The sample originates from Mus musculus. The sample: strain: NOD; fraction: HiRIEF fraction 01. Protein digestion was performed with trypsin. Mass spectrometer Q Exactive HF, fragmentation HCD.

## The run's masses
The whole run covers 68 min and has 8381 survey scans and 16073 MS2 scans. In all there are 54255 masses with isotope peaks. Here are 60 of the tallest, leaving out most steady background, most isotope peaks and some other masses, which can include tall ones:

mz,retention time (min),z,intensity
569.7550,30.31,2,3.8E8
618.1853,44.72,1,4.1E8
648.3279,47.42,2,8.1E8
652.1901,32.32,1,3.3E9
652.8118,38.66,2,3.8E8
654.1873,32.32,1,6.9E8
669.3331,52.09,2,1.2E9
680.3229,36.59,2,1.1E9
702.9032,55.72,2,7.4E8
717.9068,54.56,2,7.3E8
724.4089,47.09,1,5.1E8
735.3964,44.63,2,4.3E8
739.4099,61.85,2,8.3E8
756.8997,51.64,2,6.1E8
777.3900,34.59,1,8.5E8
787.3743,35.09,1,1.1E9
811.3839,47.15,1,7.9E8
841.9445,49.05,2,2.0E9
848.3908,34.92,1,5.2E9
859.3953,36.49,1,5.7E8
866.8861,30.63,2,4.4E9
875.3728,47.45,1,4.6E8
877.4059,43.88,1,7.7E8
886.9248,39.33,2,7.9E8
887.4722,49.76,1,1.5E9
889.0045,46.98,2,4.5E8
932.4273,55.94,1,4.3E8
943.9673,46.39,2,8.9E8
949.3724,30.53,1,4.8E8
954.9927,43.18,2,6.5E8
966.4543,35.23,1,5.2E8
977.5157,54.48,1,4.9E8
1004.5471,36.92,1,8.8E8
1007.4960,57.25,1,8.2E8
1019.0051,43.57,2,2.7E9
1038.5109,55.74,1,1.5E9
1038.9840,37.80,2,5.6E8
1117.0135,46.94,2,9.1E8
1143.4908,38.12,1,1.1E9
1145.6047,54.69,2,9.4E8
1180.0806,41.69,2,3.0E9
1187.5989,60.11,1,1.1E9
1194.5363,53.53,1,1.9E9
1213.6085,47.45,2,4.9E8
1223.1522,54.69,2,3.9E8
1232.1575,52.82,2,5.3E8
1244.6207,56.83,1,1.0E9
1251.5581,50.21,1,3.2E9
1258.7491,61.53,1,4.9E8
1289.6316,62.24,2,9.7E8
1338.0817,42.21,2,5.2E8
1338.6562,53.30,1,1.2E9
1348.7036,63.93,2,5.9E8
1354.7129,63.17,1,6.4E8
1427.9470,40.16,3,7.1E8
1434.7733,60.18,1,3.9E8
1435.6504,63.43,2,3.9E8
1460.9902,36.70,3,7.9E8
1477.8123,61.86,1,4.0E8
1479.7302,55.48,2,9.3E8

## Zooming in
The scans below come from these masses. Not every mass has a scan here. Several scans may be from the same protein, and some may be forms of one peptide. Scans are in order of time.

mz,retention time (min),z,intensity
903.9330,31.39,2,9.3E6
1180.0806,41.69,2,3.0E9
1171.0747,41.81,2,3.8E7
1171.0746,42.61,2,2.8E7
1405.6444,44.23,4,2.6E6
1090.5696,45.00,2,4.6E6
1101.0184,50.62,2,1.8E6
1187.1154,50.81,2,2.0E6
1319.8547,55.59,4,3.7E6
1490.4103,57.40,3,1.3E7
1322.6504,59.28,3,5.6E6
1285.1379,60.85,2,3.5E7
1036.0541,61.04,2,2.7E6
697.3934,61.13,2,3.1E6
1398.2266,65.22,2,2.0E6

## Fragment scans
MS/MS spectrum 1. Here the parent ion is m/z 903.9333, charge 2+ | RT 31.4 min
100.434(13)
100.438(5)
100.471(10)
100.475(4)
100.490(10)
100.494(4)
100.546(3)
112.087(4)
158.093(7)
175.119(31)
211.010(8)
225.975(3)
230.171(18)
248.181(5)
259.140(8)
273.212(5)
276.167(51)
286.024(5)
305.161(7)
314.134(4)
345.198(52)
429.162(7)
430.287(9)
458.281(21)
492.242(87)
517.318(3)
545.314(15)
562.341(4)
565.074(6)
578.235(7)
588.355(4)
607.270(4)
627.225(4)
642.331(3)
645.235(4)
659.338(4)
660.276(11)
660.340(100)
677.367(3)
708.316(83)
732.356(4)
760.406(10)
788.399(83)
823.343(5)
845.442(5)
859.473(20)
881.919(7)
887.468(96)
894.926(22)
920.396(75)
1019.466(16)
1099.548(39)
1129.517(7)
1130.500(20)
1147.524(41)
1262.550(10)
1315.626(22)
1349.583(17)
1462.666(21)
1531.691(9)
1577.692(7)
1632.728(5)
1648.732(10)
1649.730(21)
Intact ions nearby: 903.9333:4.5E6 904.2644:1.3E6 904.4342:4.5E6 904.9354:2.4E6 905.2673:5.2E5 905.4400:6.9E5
Top candidate: (+229.16)-DLSDQVPDTDSETR (near certain, 99%)
From: Complement C3 (C3, P01027)
Matched peaks: [(112.087, "immonium R-NH3"), (158.093, "y1-NH3"), (175.119, "y1"), (230.171, "tag ion"), (259.140, "y2-NH3"), (276.167, "y2"), (314.134, "PDT internal"), (345.198, "b1"), (429.162, "PDTD internal"), (430.287, "a2"), (458.281, "b2"), (492.242, "y4"), (517.318, "a3"), (545.314, "b3"), (607.270, "y5"), (642.331, "b4-H2O"), (645.235, "PDTDSE internal"), (660.340, "b4"), (708.316, "y6"), (760.406, "a5"), (788.399, "b5"), (823.343, "y7"), (859.473, "a6"), (887.468, "b6"), (894.926, "precursor-H2O^2+"), (920.396, "y8"), (1019.466, "y9"), (1099.548, "b8"), (1129.517, "y10-H2O"), (1130.500, "y10-NH3"), (1147.524, "y10"), (1262.550, "y11"), (1315.626, "b10"), (1349.583, "y12"), (1462.666, "y13"), (1531.691, "b12")]

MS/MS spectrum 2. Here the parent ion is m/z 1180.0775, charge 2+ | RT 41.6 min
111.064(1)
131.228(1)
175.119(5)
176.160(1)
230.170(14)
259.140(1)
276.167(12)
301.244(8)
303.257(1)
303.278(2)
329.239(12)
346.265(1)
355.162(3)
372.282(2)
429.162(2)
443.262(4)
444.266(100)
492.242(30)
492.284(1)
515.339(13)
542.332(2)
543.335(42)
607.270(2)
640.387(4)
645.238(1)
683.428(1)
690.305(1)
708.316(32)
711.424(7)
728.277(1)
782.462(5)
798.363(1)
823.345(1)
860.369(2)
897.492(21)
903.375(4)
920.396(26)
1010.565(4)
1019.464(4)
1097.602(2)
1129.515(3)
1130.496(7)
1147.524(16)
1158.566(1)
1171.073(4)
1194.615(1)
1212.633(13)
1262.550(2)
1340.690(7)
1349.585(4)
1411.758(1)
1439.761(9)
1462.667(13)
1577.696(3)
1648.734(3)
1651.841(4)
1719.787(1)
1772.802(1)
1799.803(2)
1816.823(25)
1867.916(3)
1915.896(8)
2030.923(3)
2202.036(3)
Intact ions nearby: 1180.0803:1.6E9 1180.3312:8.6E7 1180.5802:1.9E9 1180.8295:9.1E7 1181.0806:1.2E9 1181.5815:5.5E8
Relative to scan 1, this peptide measures about 552.29 Da heavier. Recurring here: scan 1's y6, y7, y8, y9, y10, y11, y12 and y13. Shifted by that mass: scan 1's b1 to 897.492 (b7 here), b2 to 1010.565 (b8 here), b3 to 1097.602 (b9 here), b4 to 1212.633 (b10 here), b5 to 1340.690 (b11 here).
Top candidate: (+229.16)-VDVPAADLSDQVPDTDSETR (near certain, 99%)
From: Complement C3 (C3, P01027)
Matched peaks: [(175.119, "y1"), (230.170, "tag ion"), (259.140, "y2-NH3"), (276.167, "y2"), (301.244, "a1"), (329.239, "b1"), (355.162, "PAAD internal"), (429.162, "PDTD internal"), (444.266, "b2"), (492.242, "y4"), (515.339, "a3"), (543.335, "b3"), (607.270, "y5"), (640.387, "b4"), (645.238, "PDTDSE internal"), (683.428, "a5"), (690.305, "y6-H2O"), (708.316, "y6"), (711.424, "b5"), (782.462, "b6"), (823.345, "y7"), (897.492, "b7"), (903.375, "y8-NH3"), (920.396, "y8"), (1010.565, "b8"), (1019.464, "y9"), (1097.602, "b9"), (1129.515, "y10-H2O"), (1130.496, "y10-NH3"), (1147.524, "y10"), (1171.073, "precursor-H2O^2+"), (1194.615, "b10-H2O"), (1212.633, "b10"), (1262.550, "y11"), (1340.690, "b11"), (1349.585, "y12"), (1411.758, "a12"), (1439.761, "b12"), (1462.667, "y13"), (1577.696, "y14"), (1648.734, "y15"), (1651.841, "b14"), (1799.803, "y17-NH3"), (1816.823, "y17"), (1867.916, "b16"), (1915.896, "y18"), (2030.923, "y19")]

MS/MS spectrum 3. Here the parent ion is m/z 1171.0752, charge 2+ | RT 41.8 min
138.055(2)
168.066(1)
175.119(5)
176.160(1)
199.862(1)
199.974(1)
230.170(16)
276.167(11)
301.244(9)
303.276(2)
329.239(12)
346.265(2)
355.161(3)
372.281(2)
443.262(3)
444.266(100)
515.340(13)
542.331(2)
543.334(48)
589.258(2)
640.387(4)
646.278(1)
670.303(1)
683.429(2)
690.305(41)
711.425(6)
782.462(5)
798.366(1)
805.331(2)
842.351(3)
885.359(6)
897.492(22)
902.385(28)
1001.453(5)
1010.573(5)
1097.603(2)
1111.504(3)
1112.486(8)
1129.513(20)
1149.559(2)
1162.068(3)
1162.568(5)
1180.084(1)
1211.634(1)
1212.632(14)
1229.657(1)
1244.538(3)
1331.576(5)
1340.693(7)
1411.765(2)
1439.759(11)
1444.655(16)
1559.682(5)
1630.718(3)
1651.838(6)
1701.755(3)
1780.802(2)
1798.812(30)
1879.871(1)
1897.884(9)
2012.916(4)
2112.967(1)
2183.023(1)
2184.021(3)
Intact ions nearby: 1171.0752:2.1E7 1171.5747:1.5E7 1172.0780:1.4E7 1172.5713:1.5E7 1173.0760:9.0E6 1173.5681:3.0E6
Against scan 2, the neutral mass is about 18.00 Da lighter. Recurring here: scan 2's b8, b9, b10, b11, b12, b14, y1 and y2. Moved by the same mass: scan 2's y5 to 589.258, y6 to 690.305, y7 to 805.331, y8 to 902.385, y9 to 1001.453.
Top candidate: (+229.16)-VDVPAADLSDQVPDTD(-18.01)SETR (toss-up, 60%) or (+229.16)-VDVPAADLSDQVPDTDSE(-18.01)TR (long shot, 20%) or (+229.16)-VDVPAADLSDQVPDTDS(-18.01)ETR (long shot, 5%)
These differ only in where the modification sits.
From: Complement C3 (C3, P01027)
Matched peaks (first sequence): [(175.119, "y1"), (230.170, "tag ion"), (276.167, "y2"), (301.244, "a1"), (329.239, "b1"), (355.161, "PAAD internal"), (444.266, "b2"), (515.340, "a3"), (543.334, "b3"), (589.258, "y5"), (640.387, "b4"), (683.429, "a5"), (690.305, "y6"), (711.425, "b5"), (782.462, "b6"), (805.331, "y7"), (885.359, "y8-NH3"), (897.492, "b7"), (902.385, "y8"), (1001.453, "y9"), (1010.573, "b8"), (1097.603, "b9"), (1111.504, "y10-H2O"), (1112.486, "y10-NH3"), (1129.513, "y10"), (1162.068, "precursor-H2O^2+"), (1162.568, "precursor-NH3^2+"), (1212.632, "b10"), (1244.538, "y11"), (1331.576, "y12"), (1340.693, "b11"), (1411.765, "a12"), (1439.759, "b12"), (1444.655, "y13"), (1559.682, "y14"), (1630.718, "y15"), (1651.838, "b14"), (1701.755, "y16"), (1780.802, "y17-H2O"), (1798.812, "y17"), (1879.871, "y18-H2O"), (1897.884, "y18"), (2012.916, "y19")]

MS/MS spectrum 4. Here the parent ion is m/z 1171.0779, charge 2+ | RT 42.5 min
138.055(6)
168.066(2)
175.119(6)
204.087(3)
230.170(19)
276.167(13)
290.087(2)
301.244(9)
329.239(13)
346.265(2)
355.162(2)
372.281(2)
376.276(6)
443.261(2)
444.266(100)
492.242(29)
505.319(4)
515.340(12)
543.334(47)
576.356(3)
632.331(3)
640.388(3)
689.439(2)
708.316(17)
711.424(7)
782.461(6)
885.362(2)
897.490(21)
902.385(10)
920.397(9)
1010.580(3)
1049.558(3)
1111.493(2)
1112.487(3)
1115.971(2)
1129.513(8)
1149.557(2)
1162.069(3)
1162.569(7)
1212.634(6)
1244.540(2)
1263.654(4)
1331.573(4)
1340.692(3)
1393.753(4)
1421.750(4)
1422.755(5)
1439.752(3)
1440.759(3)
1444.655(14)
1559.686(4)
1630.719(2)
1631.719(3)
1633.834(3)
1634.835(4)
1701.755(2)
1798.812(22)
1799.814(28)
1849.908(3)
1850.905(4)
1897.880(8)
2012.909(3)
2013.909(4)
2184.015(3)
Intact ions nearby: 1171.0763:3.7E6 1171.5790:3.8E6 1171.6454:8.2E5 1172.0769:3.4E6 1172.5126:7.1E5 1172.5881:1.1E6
Compared with scan 2, the neutral mass is about 18.00 Da lighter. The peaks in common include scan 2's b8, b10, b11, b12, y1, y2, y4 and y6. Shifted by that mass: that scan's b14 to 1633.834, b16 to 1849.908, y8 to 902.385, y10 to 1129.513, y11 to 1244.540.
Top candidate: (+229.16)-VDVPAADLSDQVPD(-18.01)TDSETR (very likely, 85%)
From: Complement C3 (C3, P01027)
Matched peaks: [(175.119, "y1"), (230.170, "tag ion"), (276.167, "y2"), (301.244, "a1"), (329.239, "b1"), (355.162, "PAAD internal"), (444.266, "b2"), (492.242, "y4"), (515.340, "a3"), (543.334, "b3"), (640.388, "b4"), (708.316, "y6"), (711.424, "b5"), (782.461, "b6"), (885.362, "y8-NH3"), (897.490, "b7"), (902.385, "y8"), (1010.580, "b8"), (1111.493, "y10-H2O"), (1112.487, "y10-NH3"), (1129.513, "y10"), (1162.069, "precursor-H2O^2+"), (1162.569, "precursor-NH3^2+"), (1212.634, "b10"), (1244.540, "y11"), (1331.573, "y12"), (1340.692, "b11"), (1421.750, "b12-H2O"), (1422.755, "b12-H2O M+1"), (1439.752, "b12"), (1440.759, "b12 M+1"), (1444.655, "y13"), (1559.686, "y14"), (1630.719, "y15"), (1631.719, "y15 M+1"), (1633.834, "b14"), (1634.835, "b14 M+1"), (1701.755, "y16"), (1798.812, "y17"), (1799.814, "y17 M+1"), (1849.908, "b16"), (1850.905, "b16 M+1"), (1897.880, "y18"), (2012.909, "y19"), (2013.909, "y19 M+1")]

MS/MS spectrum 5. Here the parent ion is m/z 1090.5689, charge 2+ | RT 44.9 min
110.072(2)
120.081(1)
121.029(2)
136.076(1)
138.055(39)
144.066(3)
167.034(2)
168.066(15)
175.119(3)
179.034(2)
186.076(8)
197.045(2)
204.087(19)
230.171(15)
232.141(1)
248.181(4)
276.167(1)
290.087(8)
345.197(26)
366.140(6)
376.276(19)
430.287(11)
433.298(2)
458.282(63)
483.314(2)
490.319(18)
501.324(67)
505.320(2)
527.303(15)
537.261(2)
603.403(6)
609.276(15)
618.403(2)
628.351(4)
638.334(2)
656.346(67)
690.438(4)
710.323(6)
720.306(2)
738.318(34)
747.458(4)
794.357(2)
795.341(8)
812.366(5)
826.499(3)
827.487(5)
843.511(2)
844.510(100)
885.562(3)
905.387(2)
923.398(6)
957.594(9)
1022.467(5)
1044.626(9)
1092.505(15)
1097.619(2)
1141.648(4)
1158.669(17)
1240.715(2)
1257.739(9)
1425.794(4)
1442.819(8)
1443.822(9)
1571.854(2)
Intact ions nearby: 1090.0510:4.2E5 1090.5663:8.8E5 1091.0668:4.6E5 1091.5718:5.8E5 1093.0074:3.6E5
Top candidate: (+229.16)-DIC(+47.98)EGQVNSLPGSINK(+229.16) (very likely, 90%)
From: Complement C3 (C3, P01027)
Matched peaks: [(230.171, "tag ion"), (345.197, "b1"), (376.276, "y1"), (430.287, "a2"), (458.282, "b2"), (490.319, "y2"), (603.403, "y3"), (609.276, "b3"), (690.438, "y4"), (710.323, "a4"), (720.306, "b4-H2O"), (738.318, "b4"), (747.458, "y5"), (795.341, "b5"), (826.499, "y6-H2O"), (827.487, "y6-NH3"), (844.510, "y6"), (905.387, "b6-H2O"), (923.398, "b6"), (957.594, "y7"), (1022.467, "b7"), (1044.626, "y8"), (1141.648, "y9-NH3"), (1158.669, "y9"), (1240.715, "y10-NH3"), (1257.739, "y10"), (1425.794, "y12-NH3"), (1442.819, "y12"), (1443.822, "y12 M+1"), (1571.854, "y13")]

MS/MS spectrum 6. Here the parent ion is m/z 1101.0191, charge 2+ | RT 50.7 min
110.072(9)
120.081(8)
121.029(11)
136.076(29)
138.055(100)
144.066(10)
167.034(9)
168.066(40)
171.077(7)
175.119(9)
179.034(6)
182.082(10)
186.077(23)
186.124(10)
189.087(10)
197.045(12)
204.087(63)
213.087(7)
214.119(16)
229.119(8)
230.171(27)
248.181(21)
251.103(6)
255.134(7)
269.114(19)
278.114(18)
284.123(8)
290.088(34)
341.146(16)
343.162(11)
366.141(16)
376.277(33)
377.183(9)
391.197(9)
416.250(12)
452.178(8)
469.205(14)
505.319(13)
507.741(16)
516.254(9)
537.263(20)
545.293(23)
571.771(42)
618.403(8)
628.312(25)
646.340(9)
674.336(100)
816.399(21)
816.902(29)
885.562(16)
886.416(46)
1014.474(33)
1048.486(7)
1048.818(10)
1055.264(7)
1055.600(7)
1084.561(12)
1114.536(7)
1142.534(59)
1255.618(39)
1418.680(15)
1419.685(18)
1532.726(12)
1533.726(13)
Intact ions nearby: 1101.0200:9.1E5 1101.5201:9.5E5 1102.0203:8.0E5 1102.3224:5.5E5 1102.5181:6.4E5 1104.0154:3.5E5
Top candidate: (+229.16)-WEEPDQQLYNVEATSY (near certain, 99%)
From: Complement C3 (C3, P01027)
Matched peaks: [(136.076, "immonium Y"), (182.082, "y1"), (230.171, "tag ion"), (251.103, "y2-H2O"), (269.114, "y2"), (341.146, "PDQ internal"), (343.162, "NVE internal"), (377.183, "YNV internal"), (391.197, "LYN internal"), (416.250, "b1"), (469.205, "PDQQ internal"), (545.293, "b2"), (646.340, "a3"), (674.336, "b3"), (886.416, "b5"), (1014.474, "b6"), (1114.536, "a7"), (1142.534, "b7"), (1255.618, "b8"), (1418.680, "b9"), (1419.685, "b9 M+1"), (1532.726, "b10"), (1533.726, "b10 M+1")]

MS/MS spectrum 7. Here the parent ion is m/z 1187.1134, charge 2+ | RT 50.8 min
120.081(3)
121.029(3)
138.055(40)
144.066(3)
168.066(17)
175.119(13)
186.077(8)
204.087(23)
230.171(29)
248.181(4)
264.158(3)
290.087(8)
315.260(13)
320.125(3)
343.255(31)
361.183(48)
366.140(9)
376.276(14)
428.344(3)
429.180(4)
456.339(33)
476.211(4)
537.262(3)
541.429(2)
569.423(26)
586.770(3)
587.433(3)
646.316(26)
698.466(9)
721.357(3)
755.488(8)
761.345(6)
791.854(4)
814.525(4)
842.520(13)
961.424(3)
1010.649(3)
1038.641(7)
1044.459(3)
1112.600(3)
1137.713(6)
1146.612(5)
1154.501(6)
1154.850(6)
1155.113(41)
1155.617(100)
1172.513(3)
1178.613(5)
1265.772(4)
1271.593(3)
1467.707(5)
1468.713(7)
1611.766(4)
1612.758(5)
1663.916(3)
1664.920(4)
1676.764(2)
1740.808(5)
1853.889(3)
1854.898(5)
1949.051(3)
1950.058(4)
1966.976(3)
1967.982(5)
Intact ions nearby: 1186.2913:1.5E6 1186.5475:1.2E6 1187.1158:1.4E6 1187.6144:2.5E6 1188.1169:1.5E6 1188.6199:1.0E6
Top candidate: (+229.16)-IILQ(+0.98)GSPVVQM(+15.99)AEDAVDGER (near certain, 99%)
From: Complement C3 (C3, P01027)
Matched peaks: [(175.119, "y1"), (230.171, "tag ion"), (315.260, "a1"), (343.255, "b1"), (361.183, "y3"), (428.344, "a2"), (456.339, "b2"), (476.211, "y4"), (541.429, "a3"), (569.423, "b3"), (646.316, "y6"), (698.466, "b4"), (755.488, "b5"), (761.345, "y7"), (814.525, "a6"), (842.520, "b6"), (961.424, "y9"), (1010.649, "a8"), (1038.641, "b8"), (1044.459, "y10-CH4SO"), (1137.713, "b9"), (1155.113, "precursor-CH4SO^2+"), (1155.617, "precursor-CH4SO^2+ M+1"), (1172.513, "y11-CH4SO"), (1265.772, "b10"), (1271.593, "y12-CH4SO"), (1467.707, "y14-CH4SO"), (1468.713, "y14-CH4SO M+1"), (1611.766, "y16-CH4SO"), (1612.758, "y16-CH4SO M+1"), (1663.916, "b14-CH4SO"), (1664.920, "b14-CH4SO M+1"), (1740.808, "y17-CH4SO"), (1853.889, "y18-CH4SO"), (1854.898, "y18-CH4SO M+1"), (1949.051, "b17-CH4SO"), (1950.058, "b17-CH4SO M+1"), (1966.976, "y19-CH4SO"), (1967.982, "y19-CH4SO M+1")]

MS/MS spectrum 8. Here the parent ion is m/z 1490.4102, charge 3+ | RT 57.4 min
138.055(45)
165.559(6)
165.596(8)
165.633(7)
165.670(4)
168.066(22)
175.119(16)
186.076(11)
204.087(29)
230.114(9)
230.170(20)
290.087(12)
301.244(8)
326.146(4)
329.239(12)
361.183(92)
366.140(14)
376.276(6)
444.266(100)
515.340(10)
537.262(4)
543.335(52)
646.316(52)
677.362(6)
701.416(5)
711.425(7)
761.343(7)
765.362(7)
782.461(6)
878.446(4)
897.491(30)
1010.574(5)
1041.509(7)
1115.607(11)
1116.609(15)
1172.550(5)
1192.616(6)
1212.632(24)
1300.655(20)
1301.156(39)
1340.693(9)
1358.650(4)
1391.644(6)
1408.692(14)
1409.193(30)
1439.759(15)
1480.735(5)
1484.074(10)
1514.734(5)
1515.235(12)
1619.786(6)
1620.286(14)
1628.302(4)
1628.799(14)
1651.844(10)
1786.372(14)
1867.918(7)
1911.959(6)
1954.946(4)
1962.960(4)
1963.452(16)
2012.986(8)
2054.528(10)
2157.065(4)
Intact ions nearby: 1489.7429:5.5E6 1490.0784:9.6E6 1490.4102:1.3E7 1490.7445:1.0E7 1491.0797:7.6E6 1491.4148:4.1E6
Top candidate: (+229.16)-VDVPAADLSDQVPDTDSETRIILQGSPVVQMAEDAVDGER via the M+2 peak (very likely, 85%)
From: Complement C3 (C3, P01027)
Matched peaks: [(175.119, "y1"), (230.170, "tag ion"), (301.244, "a1"), (329.239, "b1"), (361.183, "y3"), (444.266, "b2"), (515.340, "a3"), (543.335, "b3"), (646.316, "y6"), (711.425, "b5"), (761.343, "y7"), (782.461, "b6"), (897.491, "b7"), (1010.574, "b8"), (1192.616, "y22^2+"), (1212.632, "b10"), (1300.655, "y24^2+"), (1301.156, "y24^2+ M+1"), (1340.693, "b11"), (1408.692, "y26^2+"), (1409.193, "y26^2+ M+1"), (1439.759, "b12"), (1484.074, "precursor-NH3^3+"), (1514.734, "y28^2+"), (1515.235, "y28^2+ M+1"), (1619.786, "y30-NH3^2+"), (1620.286, "y30-NH3^2+ M+1"), (1628.302, "y30^2+"), (1628.799, "y30^2+ M+1"), (1651.844, "b14"), (1867.918, "b16"), (1954.946, "b17"), (1962.960, "y37^2+"), (1963.452, "y37^2+ M+1")]

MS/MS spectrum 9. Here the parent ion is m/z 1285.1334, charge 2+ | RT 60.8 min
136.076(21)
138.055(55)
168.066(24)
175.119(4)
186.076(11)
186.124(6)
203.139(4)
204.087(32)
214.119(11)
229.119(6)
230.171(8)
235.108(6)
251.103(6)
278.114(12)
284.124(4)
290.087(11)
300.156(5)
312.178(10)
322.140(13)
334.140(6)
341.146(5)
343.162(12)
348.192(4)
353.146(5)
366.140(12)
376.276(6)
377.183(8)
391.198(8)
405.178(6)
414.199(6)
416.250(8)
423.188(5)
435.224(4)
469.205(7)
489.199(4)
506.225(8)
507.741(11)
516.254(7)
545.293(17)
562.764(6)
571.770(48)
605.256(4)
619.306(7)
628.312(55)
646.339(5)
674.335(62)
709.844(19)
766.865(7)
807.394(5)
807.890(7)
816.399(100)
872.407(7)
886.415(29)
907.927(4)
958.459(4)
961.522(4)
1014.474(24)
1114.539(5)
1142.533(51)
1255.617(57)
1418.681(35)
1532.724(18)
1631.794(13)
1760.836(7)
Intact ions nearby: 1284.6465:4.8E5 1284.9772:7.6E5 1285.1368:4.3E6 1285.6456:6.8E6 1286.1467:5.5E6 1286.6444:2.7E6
Relative to scan 6, this peptide measures about 368.23 Da heavier. Recurring here: that scan's b2, b3, b5, b6, b7, b8, b9 and b10.
Top candidate: (+229.16)-WEEPDQQLYNVEATSYALLA (near certain, 99%)
From: Complement C3 (C3, P01027)
Matched peaks: [(136.076, "immonium Y"), (203.139, "y2"), (230.171, "tag ion"), (300.156, "VEA internal"), (322.140, "SYA internal"), (341.146, "PDQ internal"), (343.162, "NVE internal"), (348.192, "YAL internal"), (377.183, "YNV internal"), (391.198, "LYN internal"), (414.199, "NVEA internal"), (416.250, "b1"), (423.188, "ATSY internal"), (435.224, "SYAL internal"), (469.205, "PDQQ internal"), (506.225, "YNVE internal"), (545.293, "b2"), (646.339, "a3"), (674.335, "b3"), (886.415, "b5"), (1014.474, "b6"), (1114.539, "a7"), (1142.533, "b7"), (1255.617, "b8"), (1418.681, "b9"), (1532.724, "b10"), (1631.794, "b11"), (1760.836, "b12")]

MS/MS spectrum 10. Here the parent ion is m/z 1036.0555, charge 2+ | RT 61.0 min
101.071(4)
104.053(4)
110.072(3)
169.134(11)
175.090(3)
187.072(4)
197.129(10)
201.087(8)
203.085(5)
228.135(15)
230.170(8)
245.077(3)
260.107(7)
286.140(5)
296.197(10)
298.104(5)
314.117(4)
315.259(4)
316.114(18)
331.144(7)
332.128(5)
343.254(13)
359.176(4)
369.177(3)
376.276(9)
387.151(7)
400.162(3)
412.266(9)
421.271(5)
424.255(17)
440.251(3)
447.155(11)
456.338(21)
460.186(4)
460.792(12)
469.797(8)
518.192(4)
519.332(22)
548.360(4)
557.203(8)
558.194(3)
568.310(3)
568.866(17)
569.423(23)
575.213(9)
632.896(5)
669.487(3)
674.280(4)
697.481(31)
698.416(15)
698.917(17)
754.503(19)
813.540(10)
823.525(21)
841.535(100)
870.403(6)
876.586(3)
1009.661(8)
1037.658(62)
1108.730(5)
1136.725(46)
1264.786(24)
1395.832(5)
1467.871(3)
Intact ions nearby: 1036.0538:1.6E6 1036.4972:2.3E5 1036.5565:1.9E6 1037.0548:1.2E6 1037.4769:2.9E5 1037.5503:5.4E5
Relative to scan 7, the neutral mass is about 302.12 Da lighter. The peaks in common include scan 7's b1, b2 and b3.
Top candidate: (+229.16)-IILQGSPVVQMAEDAVDG (near certain, 99%)
From: Complement C3 (C3, P01027)
Matched peaks: [(101.071, "immonium Q"), (104.053, "immonium M"), (169.134, "PV-CO internal"), (175.090, "MA-CO internal"), (187.072, "DA internal"), (197.129, "PV internal"), (201.087, "AE internal"), (203.085, "MA internal"), (228.135, "VQ internal"), (230.170, "tag ion"), (245.077, "ED internal"), (260.107, "QM internal"), (286.140, "DAV internal"), (296.197, "PVV internal"), (298.104, "AED-H2O internal"), (314.117, "MAE-H2O internal"), (315.259, "a1"), (316.114, "AED internal"), (331.144, "QMA internal"), (332.128, "MAE internal"), (343.254, "b1"), (359.176, "VQM internal"), (387.151, "AEDA internal"), (424.255, "PVVQ internal"), (447.155, "MAED internal"), (456.338, "b2"), (460.186, "QMAE internal"), (569.423, "b3"), (669.487, "a4"), (697.481, "b4"), (754.503, "b5"), (813.540, "a6"), (823.525, "b6-H2O"), (841.535, "b6"), (1009.661, "a8"), (1037.658, "b8"), (1108.730, "a9"), (1136.725, "b9"), (1264.786, "b10"), (1395.832, "b11")]

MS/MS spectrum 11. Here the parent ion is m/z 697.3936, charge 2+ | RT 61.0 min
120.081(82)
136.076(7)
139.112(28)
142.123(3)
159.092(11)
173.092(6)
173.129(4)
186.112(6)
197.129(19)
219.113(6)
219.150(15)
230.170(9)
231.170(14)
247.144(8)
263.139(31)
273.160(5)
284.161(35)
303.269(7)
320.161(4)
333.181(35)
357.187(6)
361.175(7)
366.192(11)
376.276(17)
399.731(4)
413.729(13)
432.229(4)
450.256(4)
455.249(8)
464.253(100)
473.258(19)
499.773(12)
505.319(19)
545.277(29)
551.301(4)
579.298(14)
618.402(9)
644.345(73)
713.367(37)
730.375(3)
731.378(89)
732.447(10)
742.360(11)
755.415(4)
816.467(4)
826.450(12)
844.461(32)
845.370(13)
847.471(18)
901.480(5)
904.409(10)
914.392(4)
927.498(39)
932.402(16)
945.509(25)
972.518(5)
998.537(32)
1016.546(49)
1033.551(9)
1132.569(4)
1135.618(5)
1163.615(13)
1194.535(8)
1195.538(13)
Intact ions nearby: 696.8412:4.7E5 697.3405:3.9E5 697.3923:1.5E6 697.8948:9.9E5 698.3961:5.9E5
Top candidate: (+229.16)-EADVSLTAFVL (near certain, 99%)
From: Complement C3 (C3, P01027)
Matched peaks: [(120.081, "immonium F"), (173.092, "TA internal"), (219.113, "AF internal"), (219.150, "FV-CO internal"), (230.170, "tag ion"), (231.170, "y2"), (247.144, "FV internal"), (320.161, "TAF internal"), (545.277, "b3"), (644.345, "b4"), (713.367, "b5-H2O"), (731.378, "b5"), (816.467, "a6"), (826.450, "b6-H2O"), (844.461, "b6"), (927.498, "b7-H2O"), (945.509, "b7"), (998.537, "b8-H2O"), (1016.546, "b8"), (1135.618, "a9"), (1163.615, "b9")]

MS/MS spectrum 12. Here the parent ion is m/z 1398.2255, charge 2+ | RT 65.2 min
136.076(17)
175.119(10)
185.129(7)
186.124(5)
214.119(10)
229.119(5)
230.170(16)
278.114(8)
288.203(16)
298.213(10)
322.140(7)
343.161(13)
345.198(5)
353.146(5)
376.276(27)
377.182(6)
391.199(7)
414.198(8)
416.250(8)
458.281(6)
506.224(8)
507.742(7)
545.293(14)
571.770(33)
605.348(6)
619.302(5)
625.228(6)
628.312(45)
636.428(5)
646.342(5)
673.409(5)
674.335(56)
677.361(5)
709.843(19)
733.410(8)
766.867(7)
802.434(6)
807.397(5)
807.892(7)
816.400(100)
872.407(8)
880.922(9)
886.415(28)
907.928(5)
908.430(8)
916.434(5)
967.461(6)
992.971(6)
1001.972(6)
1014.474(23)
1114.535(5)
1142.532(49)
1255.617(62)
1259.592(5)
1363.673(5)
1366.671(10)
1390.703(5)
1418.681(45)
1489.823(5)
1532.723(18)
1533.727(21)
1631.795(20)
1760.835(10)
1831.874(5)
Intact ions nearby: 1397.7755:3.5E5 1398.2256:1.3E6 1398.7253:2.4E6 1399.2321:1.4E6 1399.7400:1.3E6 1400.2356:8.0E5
Against scan 9, this peptide measures about 226.18 Da heavier. The peaks in common include that scan's b5, b6, b7, b8, b9, b10, b11 and b12.
Top candidate: (+229.16)-WEEPDQQLYNVEATSYALLALL (near certain, 99%)
From: Complement C3 (C3, P01027)
Matched peaks: [(136.076, "immonium Y"), (230.170, "tag ion"), (298.213, "y3-H2O"), (322.140, "SYA internal"), (343.161, "NVE internal"), (377.182, "YNV internal"), (391.199, "LYN internal"), (414.198, "NVEA internal"), (416.250, "b1"), (506.224, "YNVE internal"), (545.293, "b2"), (646.342, "a3"), (674.335, "b3"), (886.415, "b5"), (1014.474, "b6"), (1114.535, "a7"), (1142.532, "b7"), (1255.617, "b8"), (1418.681, "b9"), (1532.723, "b10"), (1533.727, "b10 M+1"), (1631.795, "b11"), (1760.835, "b12"), (1831.874, "b13")]

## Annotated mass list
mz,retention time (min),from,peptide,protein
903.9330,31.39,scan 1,(+229.16)-DLSDQVPDTDSETR,C3
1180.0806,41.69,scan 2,(+229.16)-VDVPAADLSDQVPDTDSETR,C3
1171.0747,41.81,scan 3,(+229.16)-VDVPAADLSDQVPDTD(-18.01)SETR (site uncertain),C3
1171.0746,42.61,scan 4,(+229.16)-VDVPAADLSDQVPD(-18.01)TDSETR,C3
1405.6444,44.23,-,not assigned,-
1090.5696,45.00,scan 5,(+229.16)-DIC(+47.98)EGQVNSLPGSINK(+229.16),C3
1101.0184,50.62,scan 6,(+229.16)-WEEPDQQLYNVEATSY,C3
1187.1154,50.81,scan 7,(+229.16)-IILQ(+0.98)GSPVVQM(+15.99)AEDAVDGER,C3
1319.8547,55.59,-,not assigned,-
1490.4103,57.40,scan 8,(+229.16)-VDVPAADLSDQVPDTDSETRIILQGSPVVQMAEDAVDGER via the M+2 peak,C3
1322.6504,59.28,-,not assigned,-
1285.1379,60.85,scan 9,(+229.16)-WEEPDQQLYNVEATSYALLA,C3
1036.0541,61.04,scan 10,(+229.16)-IILQGSPVVQMAEDAVDG,C3
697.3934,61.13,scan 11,(+229.16)-EADVSLTAFVL,C3
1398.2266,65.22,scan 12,(+229.16)-WEEPDQQLYNVEATSYALLALL,C3

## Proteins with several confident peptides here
- Scans 1, 2, 3, 4, 5, 6, 7, 8, 9, 10, 11 and 12: 10 peptides of Complement C3 (C3, P01027). These scans cover residues 960-999, 1138-1148, 1156-1171 and 1220-1241 of its 1663 residues.